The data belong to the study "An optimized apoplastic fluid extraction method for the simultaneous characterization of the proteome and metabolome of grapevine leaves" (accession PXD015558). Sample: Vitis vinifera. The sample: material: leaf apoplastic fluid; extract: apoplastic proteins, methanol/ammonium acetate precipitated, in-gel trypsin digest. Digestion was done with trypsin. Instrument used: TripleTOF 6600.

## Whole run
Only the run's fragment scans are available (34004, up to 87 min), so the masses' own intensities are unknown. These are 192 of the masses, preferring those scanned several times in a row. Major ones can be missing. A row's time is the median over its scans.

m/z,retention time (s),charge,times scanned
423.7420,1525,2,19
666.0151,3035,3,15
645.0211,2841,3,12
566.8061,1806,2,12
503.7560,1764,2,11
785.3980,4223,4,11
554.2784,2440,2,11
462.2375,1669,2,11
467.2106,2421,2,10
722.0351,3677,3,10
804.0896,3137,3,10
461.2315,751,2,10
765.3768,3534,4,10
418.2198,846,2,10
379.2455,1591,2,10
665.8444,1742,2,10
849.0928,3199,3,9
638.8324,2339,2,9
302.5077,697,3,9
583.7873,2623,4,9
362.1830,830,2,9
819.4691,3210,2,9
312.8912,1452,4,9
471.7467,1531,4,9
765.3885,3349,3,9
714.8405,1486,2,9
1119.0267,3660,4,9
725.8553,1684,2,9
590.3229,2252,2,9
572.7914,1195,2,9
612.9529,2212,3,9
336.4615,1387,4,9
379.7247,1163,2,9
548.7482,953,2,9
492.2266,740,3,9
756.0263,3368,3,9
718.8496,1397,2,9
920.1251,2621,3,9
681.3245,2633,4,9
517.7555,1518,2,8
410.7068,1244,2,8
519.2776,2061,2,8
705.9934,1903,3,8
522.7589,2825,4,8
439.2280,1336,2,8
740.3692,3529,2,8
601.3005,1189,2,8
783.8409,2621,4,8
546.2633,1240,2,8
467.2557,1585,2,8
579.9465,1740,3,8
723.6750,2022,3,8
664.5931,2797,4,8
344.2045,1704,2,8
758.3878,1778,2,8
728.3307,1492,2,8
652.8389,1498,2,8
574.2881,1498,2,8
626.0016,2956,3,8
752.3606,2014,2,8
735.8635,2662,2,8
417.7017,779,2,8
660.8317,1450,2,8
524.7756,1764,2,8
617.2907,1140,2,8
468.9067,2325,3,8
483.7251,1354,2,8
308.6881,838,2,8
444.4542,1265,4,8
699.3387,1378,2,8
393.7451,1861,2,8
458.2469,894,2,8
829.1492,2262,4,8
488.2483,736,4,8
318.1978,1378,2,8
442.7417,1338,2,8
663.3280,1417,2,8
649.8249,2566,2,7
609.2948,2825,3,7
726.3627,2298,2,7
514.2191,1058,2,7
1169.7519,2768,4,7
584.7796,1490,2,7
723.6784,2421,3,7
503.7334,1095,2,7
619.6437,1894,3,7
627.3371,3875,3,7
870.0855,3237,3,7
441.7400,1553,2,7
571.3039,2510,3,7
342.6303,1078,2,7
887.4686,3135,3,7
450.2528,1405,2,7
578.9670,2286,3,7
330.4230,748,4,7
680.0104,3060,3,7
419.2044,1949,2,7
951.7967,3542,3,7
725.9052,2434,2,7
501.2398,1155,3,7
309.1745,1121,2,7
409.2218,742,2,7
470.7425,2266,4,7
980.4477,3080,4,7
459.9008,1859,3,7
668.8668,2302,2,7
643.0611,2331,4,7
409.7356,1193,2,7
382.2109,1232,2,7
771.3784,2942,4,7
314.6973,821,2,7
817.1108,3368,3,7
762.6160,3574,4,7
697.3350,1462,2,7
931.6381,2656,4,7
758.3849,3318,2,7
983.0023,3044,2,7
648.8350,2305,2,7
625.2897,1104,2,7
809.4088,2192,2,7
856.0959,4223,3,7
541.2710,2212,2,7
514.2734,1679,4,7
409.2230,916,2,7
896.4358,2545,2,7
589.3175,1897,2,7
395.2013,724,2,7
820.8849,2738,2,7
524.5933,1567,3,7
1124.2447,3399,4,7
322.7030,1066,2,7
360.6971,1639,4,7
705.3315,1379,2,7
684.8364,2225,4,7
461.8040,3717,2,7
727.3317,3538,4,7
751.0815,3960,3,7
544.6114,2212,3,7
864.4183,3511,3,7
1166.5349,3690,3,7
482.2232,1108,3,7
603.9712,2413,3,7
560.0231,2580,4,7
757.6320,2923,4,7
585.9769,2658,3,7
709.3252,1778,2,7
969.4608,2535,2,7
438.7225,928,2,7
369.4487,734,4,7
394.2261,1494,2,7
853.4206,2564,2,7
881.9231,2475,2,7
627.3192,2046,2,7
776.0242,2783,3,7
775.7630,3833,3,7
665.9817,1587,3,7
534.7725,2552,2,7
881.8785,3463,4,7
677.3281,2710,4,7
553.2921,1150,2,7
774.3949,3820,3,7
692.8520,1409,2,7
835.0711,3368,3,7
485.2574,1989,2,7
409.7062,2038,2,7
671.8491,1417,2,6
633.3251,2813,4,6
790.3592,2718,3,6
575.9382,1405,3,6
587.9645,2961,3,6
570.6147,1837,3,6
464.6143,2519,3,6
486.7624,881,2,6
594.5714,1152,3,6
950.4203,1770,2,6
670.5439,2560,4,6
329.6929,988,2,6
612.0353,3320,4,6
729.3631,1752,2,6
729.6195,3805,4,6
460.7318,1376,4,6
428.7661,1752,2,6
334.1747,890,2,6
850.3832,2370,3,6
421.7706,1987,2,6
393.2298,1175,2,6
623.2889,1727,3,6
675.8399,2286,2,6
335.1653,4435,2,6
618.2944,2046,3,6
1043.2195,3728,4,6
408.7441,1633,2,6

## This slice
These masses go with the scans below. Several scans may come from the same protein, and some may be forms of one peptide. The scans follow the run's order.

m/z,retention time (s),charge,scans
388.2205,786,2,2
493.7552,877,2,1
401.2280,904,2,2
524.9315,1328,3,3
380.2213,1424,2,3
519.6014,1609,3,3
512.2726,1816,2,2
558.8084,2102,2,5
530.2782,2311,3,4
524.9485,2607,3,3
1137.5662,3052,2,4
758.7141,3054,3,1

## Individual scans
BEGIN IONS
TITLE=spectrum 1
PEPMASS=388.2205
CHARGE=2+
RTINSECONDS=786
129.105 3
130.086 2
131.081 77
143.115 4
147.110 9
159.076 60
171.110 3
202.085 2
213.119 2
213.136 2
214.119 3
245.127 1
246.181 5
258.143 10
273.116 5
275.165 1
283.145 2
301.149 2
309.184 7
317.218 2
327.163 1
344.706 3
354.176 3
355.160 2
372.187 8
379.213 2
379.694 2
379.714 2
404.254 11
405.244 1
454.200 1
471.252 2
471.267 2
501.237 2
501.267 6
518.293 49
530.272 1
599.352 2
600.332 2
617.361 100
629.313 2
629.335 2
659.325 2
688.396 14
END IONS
Peak identities: {"617.361": "y6", "131.081": "a2", "159.076": "b2", "518.293": "y5", "688.396": "y7", "404.254": "y4", "258.143": "b3", "147.110": "y1", "372.187": "b4", "309.184": "y6²⁺", "501.267": "y5-NH3", "273.116": "int. NSA", "246.181": "y2", "143.115": "int. AV-CO", "171.110": "int. AV", "129.105": "y1-H2O", "354.176": "b4-H2O", "344.706": "y7²⁺", "214.119": "int. VN", "317.218": "y3", "130.086": "y1-NH3", "599.352": "y6-H2O", "600.332": "y6-NH3", "202.085": "int. NS", "301.149": "int. VNS", "355.160": "b4-NH3", "379.213": "p-H2O²⁺"}
Sequence: SAVNSAVK 99%
Protein: Peroxidase (PNC1_12, A0A438DZL4)

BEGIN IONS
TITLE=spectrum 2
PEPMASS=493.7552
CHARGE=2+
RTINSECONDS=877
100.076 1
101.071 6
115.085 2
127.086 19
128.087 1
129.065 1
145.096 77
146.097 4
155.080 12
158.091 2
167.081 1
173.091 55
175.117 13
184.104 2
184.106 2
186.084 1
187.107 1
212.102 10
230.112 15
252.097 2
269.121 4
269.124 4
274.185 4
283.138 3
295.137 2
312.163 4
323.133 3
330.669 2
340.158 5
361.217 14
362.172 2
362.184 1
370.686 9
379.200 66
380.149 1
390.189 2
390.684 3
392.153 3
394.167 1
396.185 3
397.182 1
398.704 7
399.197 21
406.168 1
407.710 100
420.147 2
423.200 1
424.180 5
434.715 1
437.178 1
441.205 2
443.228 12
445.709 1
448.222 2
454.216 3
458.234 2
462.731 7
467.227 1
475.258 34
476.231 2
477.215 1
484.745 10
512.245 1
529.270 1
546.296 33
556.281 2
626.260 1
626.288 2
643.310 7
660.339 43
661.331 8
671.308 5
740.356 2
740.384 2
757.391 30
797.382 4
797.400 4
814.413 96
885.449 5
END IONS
Peak identities: {"407.710": "y8²⁺", "814.413": "y8", "145.096": "a2", "379.200": "y7²⁺", "173.091": "b2", "660.339": "y6", "475.258": "y4", "546.296": "y5", "757.391": "y7", "399.197": "y8-NH3²⁺", "230.112": "b3", "361.217": "y3", "175.117": "y1", "443.228": "y9²⁺", "155.080": "b2-H2O", "212.102": "b3-H2O", "484.745": "p-H2O²⁺", "370.686": "y7-NH3²⁺", "661.331": "y6 iso1", "643.310": "y6-NH3", "398.704": "y8-H2O²⁺", "101.071": "int. AG-CO", "885.449": "y9", "340.158": "int. AGPN", "424.180": "b5-NH3", "269.124": "int. GPN", "274.185": "y2", "797.382": "y8-NH3", "146.097": "a2 iso1", "283.138": "int. PNA", "458.234": "y4-NH3", "441.205": "b5", "158.091": "y1-NH3", "330.669": "y6²⁺", "626.288": "b7", "129.065": "int. AG", "423.200": "b5-H2O", "529.270": "y5-NH3", "512.245": "b6", "397.182": "int. PNAN", "186.084": "int. NA", "187.107": "int. SV", "434.715": "y9-NH3²⁺"}
Sequence: TAGPNANSVR 99%
Protein: Peroxidase (PNC1_12, A0A438DZL4)

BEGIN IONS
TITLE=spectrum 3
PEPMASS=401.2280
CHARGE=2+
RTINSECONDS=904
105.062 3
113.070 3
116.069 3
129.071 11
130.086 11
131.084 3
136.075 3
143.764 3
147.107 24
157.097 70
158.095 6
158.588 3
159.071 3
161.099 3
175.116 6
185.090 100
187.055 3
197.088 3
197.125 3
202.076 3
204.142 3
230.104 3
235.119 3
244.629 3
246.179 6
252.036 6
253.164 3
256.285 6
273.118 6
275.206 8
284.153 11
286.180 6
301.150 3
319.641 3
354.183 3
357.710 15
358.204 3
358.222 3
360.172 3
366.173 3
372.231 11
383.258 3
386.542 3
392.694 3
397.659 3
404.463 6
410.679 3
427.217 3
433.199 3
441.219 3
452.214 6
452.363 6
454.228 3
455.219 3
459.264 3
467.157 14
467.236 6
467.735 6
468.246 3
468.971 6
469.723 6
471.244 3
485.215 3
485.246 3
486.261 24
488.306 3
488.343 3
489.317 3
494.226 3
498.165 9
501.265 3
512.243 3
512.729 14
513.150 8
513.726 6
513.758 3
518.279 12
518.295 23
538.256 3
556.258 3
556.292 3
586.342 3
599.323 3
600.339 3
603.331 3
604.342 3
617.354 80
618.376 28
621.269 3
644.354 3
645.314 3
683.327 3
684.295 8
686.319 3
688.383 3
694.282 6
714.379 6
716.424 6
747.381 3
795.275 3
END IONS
Against scan 1, this peptide measures about 26.01 Da heavier. Recurring here: that scan's y1, y2, y5, y6 and y7. Moved by the same mass: scan 1's b2 to 185.090, b3 to 284.153.
Peak identities: {"185.090": "b2", "617.354": "y6", "157.097": "a2", "147.107": "y1", "518.295": "y5", "130.086": "y1-NH3", "284.153": "b3", "246.179": "y2", "273.118": "int. NSA", "467.236": "b5-H2O", "159.071": "int. SA", "202.076": "int. NS", "301.150": "int. VNS", "392.694": "p-NH3²⁺", "468.246": "b5-H2O iso1", "485.246": "b5", "501.265": "y5-NH3", "538.256": "b6-H2O", "556.258": "b6", "599.323": "y6-H2O", "600.339": "y6-NH3", "688.383": "y7"}
Sequence: (+26)-SAVNSAVK 75%
Protein: Peroxidase (PNC1_12, A0A438DZL4), if the peptide is right

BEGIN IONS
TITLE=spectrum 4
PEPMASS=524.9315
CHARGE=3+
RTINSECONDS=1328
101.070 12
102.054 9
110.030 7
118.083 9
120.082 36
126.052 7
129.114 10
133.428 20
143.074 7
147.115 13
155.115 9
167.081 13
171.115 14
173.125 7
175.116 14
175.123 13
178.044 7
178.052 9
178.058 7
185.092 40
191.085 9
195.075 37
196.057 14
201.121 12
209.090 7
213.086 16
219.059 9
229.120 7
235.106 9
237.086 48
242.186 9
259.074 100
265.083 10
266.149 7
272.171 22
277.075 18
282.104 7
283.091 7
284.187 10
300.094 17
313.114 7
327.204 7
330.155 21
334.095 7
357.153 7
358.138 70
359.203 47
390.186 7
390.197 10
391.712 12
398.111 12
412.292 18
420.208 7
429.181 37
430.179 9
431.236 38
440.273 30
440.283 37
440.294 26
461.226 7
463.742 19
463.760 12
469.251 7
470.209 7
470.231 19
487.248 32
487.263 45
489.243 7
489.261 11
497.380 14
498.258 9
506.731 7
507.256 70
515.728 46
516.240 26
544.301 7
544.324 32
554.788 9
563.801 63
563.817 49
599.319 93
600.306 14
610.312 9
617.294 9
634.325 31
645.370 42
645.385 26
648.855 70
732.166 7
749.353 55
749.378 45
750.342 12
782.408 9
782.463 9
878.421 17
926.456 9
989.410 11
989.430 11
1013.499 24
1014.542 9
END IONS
Peak identities: {"259.074": "b2-H2O", "599.319": "y12²⁺", "507.256": "y10²⁺", "648.855": "y13²⁺", "358.138": "b3-H2O", "563.801": "y11²⁺", "645.370": "y6", "431.236": "y4", "429.181": "b4-H2O", "544.324": "y5", "1013.499": "y10", "463.742": "y9²⁺", "277.075": "b2", "213.086": "b2-CH4SO", "600.306": "b12²⁺", "175.116": "y1", "101.070": "immonium Q", "391.712": "y7²⁺", "129.114": "immonium R", "102.054": "a1", "430.179": "b4-H2O iso1", "498.258": "y10-H2O²⁺", "554.788": "y11-H2O²⁺", "782.408": "y7", "926.456": "y9"}
Sequence: EM(ox)VALSGSHTIGQAR 99%
Protein: Peroxidase (PNC1_12, A0A438DZL4)

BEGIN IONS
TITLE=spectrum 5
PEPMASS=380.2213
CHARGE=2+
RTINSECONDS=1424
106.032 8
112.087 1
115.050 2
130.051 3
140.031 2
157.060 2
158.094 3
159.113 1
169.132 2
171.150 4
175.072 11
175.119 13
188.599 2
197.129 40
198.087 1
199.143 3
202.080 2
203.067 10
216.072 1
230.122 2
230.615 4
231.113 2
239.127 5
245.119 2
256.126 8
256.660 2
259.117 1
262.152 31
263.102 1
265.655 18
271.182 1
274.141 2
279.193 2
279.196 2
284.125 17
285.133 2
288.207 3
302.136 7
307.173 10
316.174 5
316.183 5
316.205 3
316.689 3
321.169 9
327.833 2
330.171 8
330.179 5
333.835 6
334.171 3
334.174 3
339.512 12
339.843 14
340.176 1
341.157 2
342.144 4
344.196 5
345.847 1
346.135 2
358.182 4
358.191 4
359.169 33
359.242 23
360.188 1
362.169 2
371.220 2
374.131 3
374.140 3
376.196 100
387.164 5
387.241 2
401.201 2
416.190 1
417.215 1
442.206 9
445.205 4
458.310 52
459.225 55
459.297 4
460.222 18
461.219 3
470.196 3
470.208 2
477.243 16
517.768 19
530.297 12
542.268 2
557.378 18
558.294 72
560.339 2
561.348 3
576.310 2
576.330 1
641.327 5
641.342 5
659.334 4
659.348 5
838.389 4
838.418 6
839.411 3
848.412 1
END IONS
Peak identities: {"458.310": "y4", "359.242": "y3", "557.378": "y5", "284.125": "b3-H2O", "175.119": "y1", "175.072": "a2", "203.067": "b2", "302.136": "b3", "158.094": "y1-NH3", "288.207": "y2", "279.193": "y5²⁺", "401.201": "b4", "274.141": "a3", "285.133": "b3-H2O iso1", "371.220": "p-H2O²⁺", "112.087": "immonium R-NH3", "271.182": "y2-NH3"}
Sequence: DSVVALR 85%
Protein: Peroxidase (PNC1_12, A0A438DZL4)

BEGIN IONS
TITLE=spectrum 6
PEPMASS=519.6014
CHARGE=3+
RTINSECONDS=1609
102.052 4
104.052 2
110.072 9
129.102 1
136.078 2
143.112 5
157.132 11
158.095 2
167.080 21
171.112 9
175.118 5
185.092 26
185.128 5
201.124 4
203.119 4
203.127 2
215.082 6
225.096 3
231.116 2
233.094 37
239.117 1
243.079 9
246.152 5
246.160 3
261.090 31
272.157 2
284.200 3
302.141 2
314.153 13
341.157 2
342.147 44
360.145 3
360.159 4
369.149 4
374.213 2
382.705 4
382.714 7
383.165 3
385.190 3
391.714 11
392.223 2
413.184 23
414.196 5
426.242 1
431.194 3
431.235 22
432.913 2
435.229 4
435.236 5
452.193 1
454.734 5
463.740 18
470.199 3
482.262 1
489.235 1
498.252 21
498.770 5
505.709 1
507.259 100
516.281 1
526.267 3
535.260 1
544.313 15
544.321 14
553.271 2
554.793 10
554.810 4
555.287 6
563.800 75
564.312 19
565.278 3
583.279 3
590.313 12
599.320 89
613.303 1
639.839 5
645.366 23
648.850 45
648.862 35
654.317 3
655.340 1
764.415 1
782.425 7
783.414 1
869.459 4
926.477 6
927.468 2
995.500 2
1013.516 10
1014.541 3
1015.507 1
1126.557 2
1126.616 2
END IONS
Compared with scan 4, the neutral mass is about 15.99 Da lighter. Recurring here: that scan's y6, y7, y7²⁺, y9, y9²⁺, y10, y12²⁺ and y13²⁺. Moved by the same mass: that scan's b2 to 261.090.
Peak identities: {"599.320": "y12²⁺", "648.850": "y13²⁺", "342.147": "b3-H2O", "233.094": "a2", "261.090": "b2", "413.184": "b4-H2O", "645.366": "y6", "431.235": "y4", "463.740": "y9²⁺", "544.321": "y5", "590.313": "y12-H2O²⁺", "157.132": "int. AL-CO", "391.714": "y7²⁺", "1013.516": "y10", "171.112": "int. VA", "243.079": "b2-H2O", "110.072": "immonium H", "782.425": "y7", "382.714": "y7-H2O²⁺", "926.477": "y9", "555.287": "y11-NH3²⁺", "175.118": "y1", "435.236": "y8²⁺", "639.839": "y13-H2O²⁺", "246.152": "y2", "454.734": "y9-H2O²⁺", "185.128": "int. AL", "203.119": "int. MV-CO", "360.159": "b3", "201.124": "int. LS", "102.052": "a1", "369.149": "int. SGSH", "869.459": "y8", "526.267": "b5-H2O", "225.096": "int. SH", "583.279": "b12-H2O²⁺", "284.200": "int. VAL", "383.165": "int. GSHT", "431.194": "b4", "392.223": "y7²⁺ iso1", "158.095": "y1-NH3", "104.052": "immonium M", "231.116": "int. MV", "374.213": "y3", "927.468": "y9 iso1", "272.157": "int. ALS", "1126.557": "b11", "239.117": "int. HT", "764.415": "y7-H2O", "613.303": "b6-H2O"}
Sequence: EMVALSGSHTIGQAR 99%
Protein: Peroxidase (PNC1_12, A0A438DZL4)

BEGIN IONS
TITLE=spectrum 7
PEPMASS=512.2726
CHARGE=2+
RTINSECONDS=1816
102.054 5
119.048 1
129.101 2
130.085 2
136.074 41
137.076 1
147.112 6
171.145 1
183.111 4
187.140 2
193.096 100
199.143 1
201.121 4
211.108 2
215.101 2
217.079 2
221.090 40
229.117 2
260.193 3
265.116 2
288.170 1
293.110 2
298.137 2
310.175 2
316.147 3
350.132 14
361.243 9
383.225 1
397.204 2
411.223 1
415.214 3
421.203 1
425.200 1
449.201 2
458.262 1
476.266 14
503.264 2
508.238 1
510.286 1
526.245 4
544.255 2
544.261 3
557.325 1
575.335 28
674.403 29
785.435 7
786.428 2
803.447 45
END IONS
Peak identities: {"193.096": "a2", "803.447": "y7", "136.074": "immonium Y", "221.090": "b2", "674.403": "y6", "575.335": "y5", "350.132": "b3", "476.266": "y4", "361.243": "y3", "785.435": "y7-H2O", "147.112": "y1", "102.054": "immonium E", "201.121": "int. EV-CO", "260.193": "y2", "415.214": "int. VVDT", "316.147": "int. VDT", "215.101": "int. VD", "298.137": "int. VDT-H2O", "503.264": "p-H2O²⁺", "229.117": "int. EV", "786.428": "y7-NH3", "129.101": "y1-H2O", "449.201": "b4", "293.110": "int. YE", "217.079": "int. DT", "130.085": "y1-NH3", "265.116": "int. YE-CO", "211.108": "int. EV-H2O", "288.170": "y5²⁺", "137.076": "immonium Y iso1", "199.143": "int. VV", "557.325": "y5-H2O", "171.145": "int. VV-CO", "421.203": "a4", "458.262": "y4-H2O"}
Sequence: GYEVVDTIK 98%
Protein: Peroxidase (PNC1_12, A0A438DZL4)

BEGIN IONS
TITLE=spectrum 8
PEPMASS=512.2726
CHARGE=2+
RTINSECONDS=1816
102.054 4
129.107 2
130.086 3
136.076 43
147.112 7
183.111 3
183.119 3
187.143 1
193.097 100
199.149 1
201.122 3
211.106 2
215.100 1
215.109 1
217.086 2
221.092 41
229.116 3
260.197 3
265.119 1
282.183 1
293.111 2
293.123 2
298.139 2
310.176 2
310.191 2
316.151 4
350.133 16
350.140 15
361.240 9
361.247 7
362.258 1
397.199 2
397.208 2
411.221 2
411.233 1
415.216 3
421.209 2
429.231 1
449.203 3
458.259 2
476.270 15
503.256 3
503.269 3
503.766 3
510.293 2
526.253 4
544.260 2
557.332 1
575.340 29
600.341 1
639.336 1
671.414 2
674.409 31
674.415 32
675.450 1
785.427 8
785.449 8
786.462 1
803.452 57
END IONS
The same precursor as scan 7 and at about the same time. Shared peaks include that scan's b4, y1, y2, y3, y4, y5, y6 and y7.
Peak identities: {"193.097": "a2", "803.452": "y7", "136.076": "immonium Y", "221.092": "b2", "674.409": "y6", "575.340": "y5", "350.133": "b3", "476.270": "y4", "785.449": "y7-H2O", "361.247": "y3", "147.112": "y1", "102.054": "immonium E", "316.151": "int. VDT", "130.086": "y1-NH3", "260.197": "y2", "503.766": "p-H2O²⁺ iso1", "229.116": "int. EV", "449.203": "b4", "201.122": "int. EV-CO", "415.216": "int. VVDT", "503.269": "p-H2O²⁺", "217.086": "int. DT", "458.259": "y4-H2O", "293.111": "int. YE", "298.139": "int. VDT-H2O", "211.106": "int. EV-H2O", "421.209": "a4", "429.231": "int. VDTI", "215.100": "int. VD", "557.332": "y5-H2O", "786.462": "y7-H2O iso1", "265.119": "int. YE-CO"}
Sequence: GYEVVDTIK 98%
Protein: Peroxidase (PNC1_12, A0A438DZL4)

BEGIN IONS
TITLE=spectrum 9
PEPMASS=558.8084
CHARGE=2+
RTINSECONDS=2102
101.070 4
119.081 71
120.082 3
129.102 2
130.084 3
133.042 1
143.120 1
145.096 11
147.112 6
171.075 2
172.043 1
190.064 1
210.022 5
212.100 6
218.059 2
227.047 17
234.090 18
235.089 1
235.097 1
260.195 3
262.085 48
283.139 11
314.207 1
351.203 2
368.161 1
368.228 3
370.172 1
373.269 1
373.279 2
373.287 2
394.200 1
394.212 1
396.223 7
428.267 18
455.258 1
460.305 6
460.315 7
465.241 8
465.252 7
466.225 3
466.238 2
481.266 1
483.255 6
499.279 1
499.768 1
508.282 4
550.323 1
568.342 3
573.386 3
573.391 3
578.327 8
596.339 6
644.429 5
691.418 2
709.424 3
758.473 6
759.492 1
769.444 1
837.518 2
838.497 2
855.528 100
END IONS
Peak identities: {"855.528": "y8", "262.085": "b2", "428.267": "y8²⁺", "234.090": "a2", "283.139": "int. PNA", "396.223": "int. PNAL", "460.315": "y4", "596.339": "int. PNALSI", "483.255": "int. PNALS", "758.473": "y7", "147.112": "y1", "212.100": "int. PN", "644.429": "y6", "508.282": "y9²⁺", "573.391": "y5", "130.084": "y1-NH3", "260.195": "y2", "838.497": "y8-NH3", "129.102": "y1-H2O", "837.518": "y8-H2O", "373.279": "y3", "235.097": "a2 iso1", "499.768": "y9-NH3²⁺", "133.042": "immonium C(cam)", "499.279": "y9-H2O²⁺", "235.089": "a2 iso1", "314.207": "y6-NH3²⁺"}
Sequence: TC(cam)PNALSIIK 99%
Protein: Peroxidase (PNC1_12, A0A438DZL4)

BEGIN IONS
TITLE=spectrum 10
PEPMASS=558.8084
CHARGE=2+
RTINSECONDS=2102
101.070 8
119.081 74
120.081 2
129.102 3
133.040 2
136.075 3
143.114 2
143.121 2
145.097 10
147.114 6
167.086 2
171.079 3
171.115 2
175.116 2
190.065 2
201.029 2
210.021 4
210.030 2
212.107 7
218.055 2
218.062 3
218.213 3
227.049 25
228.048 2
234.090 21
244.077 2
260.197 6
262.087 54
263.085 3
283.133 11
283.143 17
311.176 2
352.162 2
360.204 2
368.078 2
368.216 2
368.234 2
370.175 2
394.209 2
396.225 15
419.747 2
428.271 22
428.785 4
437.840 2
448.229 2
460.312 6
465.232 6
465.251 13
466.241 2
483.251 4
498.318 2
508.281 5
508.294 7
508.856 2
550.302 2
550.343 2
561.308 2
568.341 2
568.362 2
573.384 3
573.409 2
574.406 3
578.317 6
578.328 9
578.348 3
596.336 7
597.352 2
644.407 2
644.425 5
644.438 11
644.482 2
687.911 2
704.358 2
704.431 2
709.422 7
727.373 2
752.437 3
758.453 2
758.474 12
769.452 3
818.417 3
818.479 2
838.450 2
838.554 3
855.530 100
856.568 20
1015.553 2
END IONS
The same precursor as scan 9 and at about the same time. Shared peaks include scan 9's y1, y2, y4, y6, y7, y8, y8²⁺ and y9²⁺.
Peak identities: {"855.530": "y8", "262.087": "b2", "428.271": "y8²⁺", "234.090": "a2", "283.143": "int. PNA", "396.225": "int. PNAL", "758.474": "y7", "644.438": "y6", "596.336": "int. PNALSI", "212.107": "int. PN", "147.114": "y1", "460.312": "y4", "260.197": "y2", "508.281": "y9²⁺", "483.251": "int. PNALS", "129.102": "y1-H2O", "133.040": "immonium C(cam)", "573.409": "y5", "244.077": "b2-H2O", "419.747": "y8-NH3²⁺", "550.302": "p-NH3²⁺", "1015.553": "y9"}
Sequence: TC(cam)PNALSIIK 99%
Protein: Peroxidase (PNC1_12, A0A438DZL4)

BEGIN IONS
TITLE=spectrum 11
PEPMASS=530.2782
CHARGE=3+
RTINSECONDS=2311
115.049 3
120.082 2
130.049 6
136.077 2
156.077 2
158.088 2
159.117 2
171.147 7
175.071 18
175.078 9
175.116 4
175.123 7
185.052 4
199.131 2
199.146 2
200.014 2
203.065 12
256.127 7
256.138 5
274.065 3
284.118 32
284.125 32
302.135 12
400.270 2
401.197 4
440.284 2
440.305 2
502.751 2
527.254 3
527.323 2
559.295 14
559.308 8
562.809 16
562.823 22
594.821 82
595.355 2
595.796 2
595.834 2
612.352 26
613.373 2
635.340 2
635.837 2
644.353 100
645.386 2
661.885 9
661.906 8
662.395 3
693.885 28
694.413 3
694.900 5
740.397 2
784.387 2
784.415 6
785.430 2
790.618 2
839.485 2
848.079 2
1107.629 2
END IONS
Compared with scan 5, this peptide measures about 829.38 Da heavier. The peaks in common include scan 5's b2, b3, b4 and y1. Shifted by that mass, divided by the ion's charge: that scan's y5²⁺ to 693.885 (y12²⁺ here).
Peak identities: {"644.353": "y11²⁺", "594.821": "y10²⁺", "284.125": "b3-H2O", "693.885": "y12²⁺", "612.352": "y11-CH4SO²⁺", "562.823": "y10-CH4SO²⁺", "175.071": "a2", "559.295": "y9²⁺", "302.135": "b3", "203.065": "b2", "661.885": "y12-CH4SO²⁺", "171.147": "int. VV-CO", "784.415": "y7-CH4SO", "175.116": "y1", "185.052": "b2-H2O", "401.197": "b4", "662.395": "y12-CH4SO²⁺ iso1", "199.146": "int. VV", "502.751": "y8²⁺", "785.430": "y7-CH4SO iso1", "635.837": "y11-NH3²⁺", "158.088": "y1-NH3", "635.340": "y11-H2O²⁺"}
Sequence: DSVVALRGPSWM(ox)VR 90%
Protein: Peroxidase (PNC1_12, A0A438DZL4)

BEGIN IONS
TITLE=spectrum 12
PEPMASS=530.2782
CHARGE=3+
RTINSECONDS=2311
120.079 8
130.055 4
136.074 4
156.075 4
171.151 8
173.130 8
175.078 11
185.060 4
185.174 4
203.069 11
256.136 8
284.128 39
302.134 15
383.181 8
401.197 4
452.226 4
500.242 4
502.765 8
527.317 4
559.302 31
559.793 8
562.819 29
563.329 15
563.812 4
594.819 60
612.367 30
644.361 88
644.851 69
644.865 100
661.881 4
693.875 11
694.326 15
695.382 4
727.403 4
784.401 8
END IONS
Same precursor as scan 11 and at about the same time. The peaks in common include scan 11's b2, b3, b4, y9²⁺, y10²⁺, y11²⁺ and y12²⁺.
Peak identities: {"644.865": "y11²⁺ iso1", "644.361": "y11²⁺", "594.819": "y10²⁺", "284.128": "b3-H2O", "559.302": "y9²⁺", "562.819": "y10-CH4SO²⁺", "302.134": "b3", "563.329": "y10-CH4SO²⁺ iso1", "694.326": "y5", "175.078": "a2", "203.069": "b2", "693.875": "y12²⁺", "383.181": "b4-H2O", "502.765": "y8²⁺", "784.401": "y7-CH4SO", "185.060": "b2-H2O", "401.197": "b4", "661.881": "y12-CH4SO²⁺"}
Sequence: DSVVALRGPSWM(ox)VR 90%
Protein: Peroxidase (PNC1_12, A0A438DZL4)

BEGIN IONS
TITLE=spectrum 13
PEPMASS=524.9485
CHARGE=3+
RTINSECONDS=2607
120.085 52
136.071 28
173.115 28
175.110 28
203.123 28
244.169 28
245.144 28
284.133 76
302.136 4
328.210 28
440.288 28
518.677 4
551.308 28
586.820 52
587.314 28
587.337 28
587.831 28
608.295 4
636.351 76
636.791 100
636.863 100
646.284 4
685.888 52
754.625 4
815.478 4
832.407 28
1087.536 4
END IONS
Against scan 11, the neutral mass is about 15.99 Da lighter. The peaks in common include scan 11's b3. Moved by the same mass, divided by the ion's charge: that scan's y9²⁺ to 551.308, y10²⁺ to 586.820, y11²⁺ to 636.351, y12²⁺ to 685.888.
Peak identities: {"636.863": "y11²⁺ iso1", "284.133": "b3-H2O", "636.351": "y11²⁺", "586.820": "y10²⁺", "685.888": "y12²⁺", "203.123": "y3²⁺", "551.308": "y9²⁺", "587.314": "y10²⁺ iso1", "832.407": "y7", "302.136": "b3"}
Sequence: DSVVALRGPSWMVR 90%
Protein: Peroxidase (PNC1_12, A0A438DZL4)

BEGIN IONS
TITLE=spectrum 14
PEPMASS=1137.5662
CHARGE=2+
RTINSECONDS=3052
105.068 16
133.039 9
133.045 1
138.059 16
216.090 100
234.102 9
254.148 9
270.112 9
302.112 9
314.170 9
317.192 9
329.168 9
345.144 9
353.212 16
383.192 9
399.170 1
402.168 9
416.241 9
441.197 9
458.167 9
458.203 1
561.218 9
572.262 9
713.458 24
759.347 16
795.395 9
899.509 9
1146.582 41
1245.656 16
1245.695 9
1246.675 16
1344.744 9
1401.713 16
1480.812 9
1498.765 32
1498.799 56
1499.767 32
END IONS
Peak identities: {"216.090": "b2", "1498.799": "y15", "1146.582": "y11", "713.458": "y7", "353.212": "int. PGVV", "1245.656": "y12", "1246.675": "y12 iso1", "1401.713": "y14", "133.039": "immonium C(cam)", "254.148": "int. PGV", "314.170": "int. LEA", "317.192": "y3", "329.168": "b3", "416.241": "y4", "441.197": "b4-NH3", "899.509": "y9", "1344.744": "y13", "1480.812": "y15-H2O", "458.203": "b4"}
Sequence: SQLEASC(cam)PGVVSC(cam)ADILAVAAR 90%
Protein: Peroxidase (PNC1_12, A0A438DZL4)

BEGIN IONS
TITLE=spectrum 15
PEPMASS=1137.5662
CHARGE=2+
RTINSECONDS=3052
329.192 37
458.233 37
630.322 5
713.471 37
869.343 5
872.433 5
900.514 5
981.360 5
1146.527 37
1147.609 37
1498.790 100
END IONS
Peak identities: {"1498.790": "y15", "329.192": "b3", "458.233": "b4", "713.471": "y7"}
Sequence: SQLEASC(cam)PGVVSC(cam)ADILAVAAR 60%
Protein: Peroxidase (PNC1_12, A0A438DZL4), if the peptide is right

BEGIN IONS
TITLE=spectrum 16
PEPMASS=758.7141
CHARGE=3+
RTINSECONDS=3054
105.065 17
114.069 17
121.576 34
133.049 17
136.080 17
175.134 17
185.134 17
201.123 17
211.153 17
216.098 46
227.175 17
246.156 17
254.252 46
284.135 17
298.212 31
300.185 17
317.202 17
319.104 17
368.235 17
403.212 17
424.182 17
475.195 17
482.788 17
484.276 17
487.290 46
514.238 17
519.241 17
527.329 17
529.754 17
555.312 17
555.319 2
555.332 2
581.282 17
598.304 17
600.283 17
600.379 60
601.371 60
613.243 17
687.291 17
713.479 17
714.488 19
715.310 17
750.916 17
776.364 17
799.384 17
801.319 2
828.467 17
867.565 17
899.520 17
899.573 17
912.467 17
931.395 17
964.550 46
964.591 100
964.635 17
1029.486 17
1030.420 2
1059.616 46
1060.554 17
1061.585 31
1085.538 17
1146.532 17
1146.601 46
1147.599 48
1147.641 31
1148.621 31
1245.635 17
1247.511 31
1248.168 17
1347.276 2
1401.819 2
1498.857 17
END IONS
The same neutral mass as scan 14, in a different charge state and at about the same time. Recurring here: that scan's y9, y11 and y12.
Peak identities: {"600.379": "y6", "1147.599": "y11 iso1", "216.098": "b2", "487.290": "y5", "1146.601": "y11", "298.212": "int. ILA", "1148.621": "y11 iso2", "246.156": "y2", "317.202": "y3", "319.104": "int. ASC(cam)", "598.304": "b6-H2O", "600.283": "int. PGVVSC(cam)", "713.479": "y7", "828.467": "y8", "899.520": "y9", "1029.486": "b10", "1085.538": "y21-NH3²⁺", "1245.635": "y12", "1498.857": "y15"}
Sequence: SQLEASC(cam)PGVVSC(cam)ADILAVAAR 99%
Protein: Peroxidase (PNC1_12, A0A438DZL4)

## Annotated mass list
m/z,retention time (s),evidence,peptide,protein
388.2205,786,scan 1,SAVNSAVK,Peroxidase (A0A438DZL4)
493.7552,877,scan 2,TAGPNANSVR,Peroxidase (A0A438DZL4)
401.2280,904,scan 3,(+26)-SAVNSAVK (uncertain),"Peroxidase (A0A438DZL4), if the peptide is right"
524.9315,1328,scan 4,EM(ox)VALSGSHTIGQAR,Peroxidase (A0A438DZL4)
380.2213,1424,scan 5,DSVVALR,Peroxidase (A0A438DZL4)
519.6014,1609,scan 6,EMVALSGSHTIGQAR,Peroxidase (A0A438DZL4)
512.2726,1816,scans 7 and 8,GYEVVDTIK,Peroxidase (A0A438DZL4)
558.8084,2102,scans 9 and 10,TC(cam)PNALSIIK,Peroxidase (A0A438DZL4)
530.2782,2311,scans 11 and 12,DSVVALRGPSWM(ox)VR,Peroxidase (A0A438DZL4)
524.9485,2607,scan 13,DSVVALRGPSWMVR,Peroxidase (A0A438DZL4)
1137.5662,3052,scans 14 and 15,SQLEASC(cam)PGVVSC(cam)ADILAVAAR,Peroxidase (A0A438DZL4)
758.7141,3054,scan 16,SQLEASC(cam)PGVVSC(cam)ADILAVAAR,Peroxidase (A0A438DZL4)

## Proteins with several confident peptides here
- Scans 1, 2, 4, 5, 6, 7, 8, 9, 10, 11, 12, 13, 14 and 16: 8 peptides of Peroxidase (PNC1_12, A0A438DZL4). These scans cover residues 41-58, 95-149 and 190-204 of its 323 residues. Scans 3 and 15 may belong here too.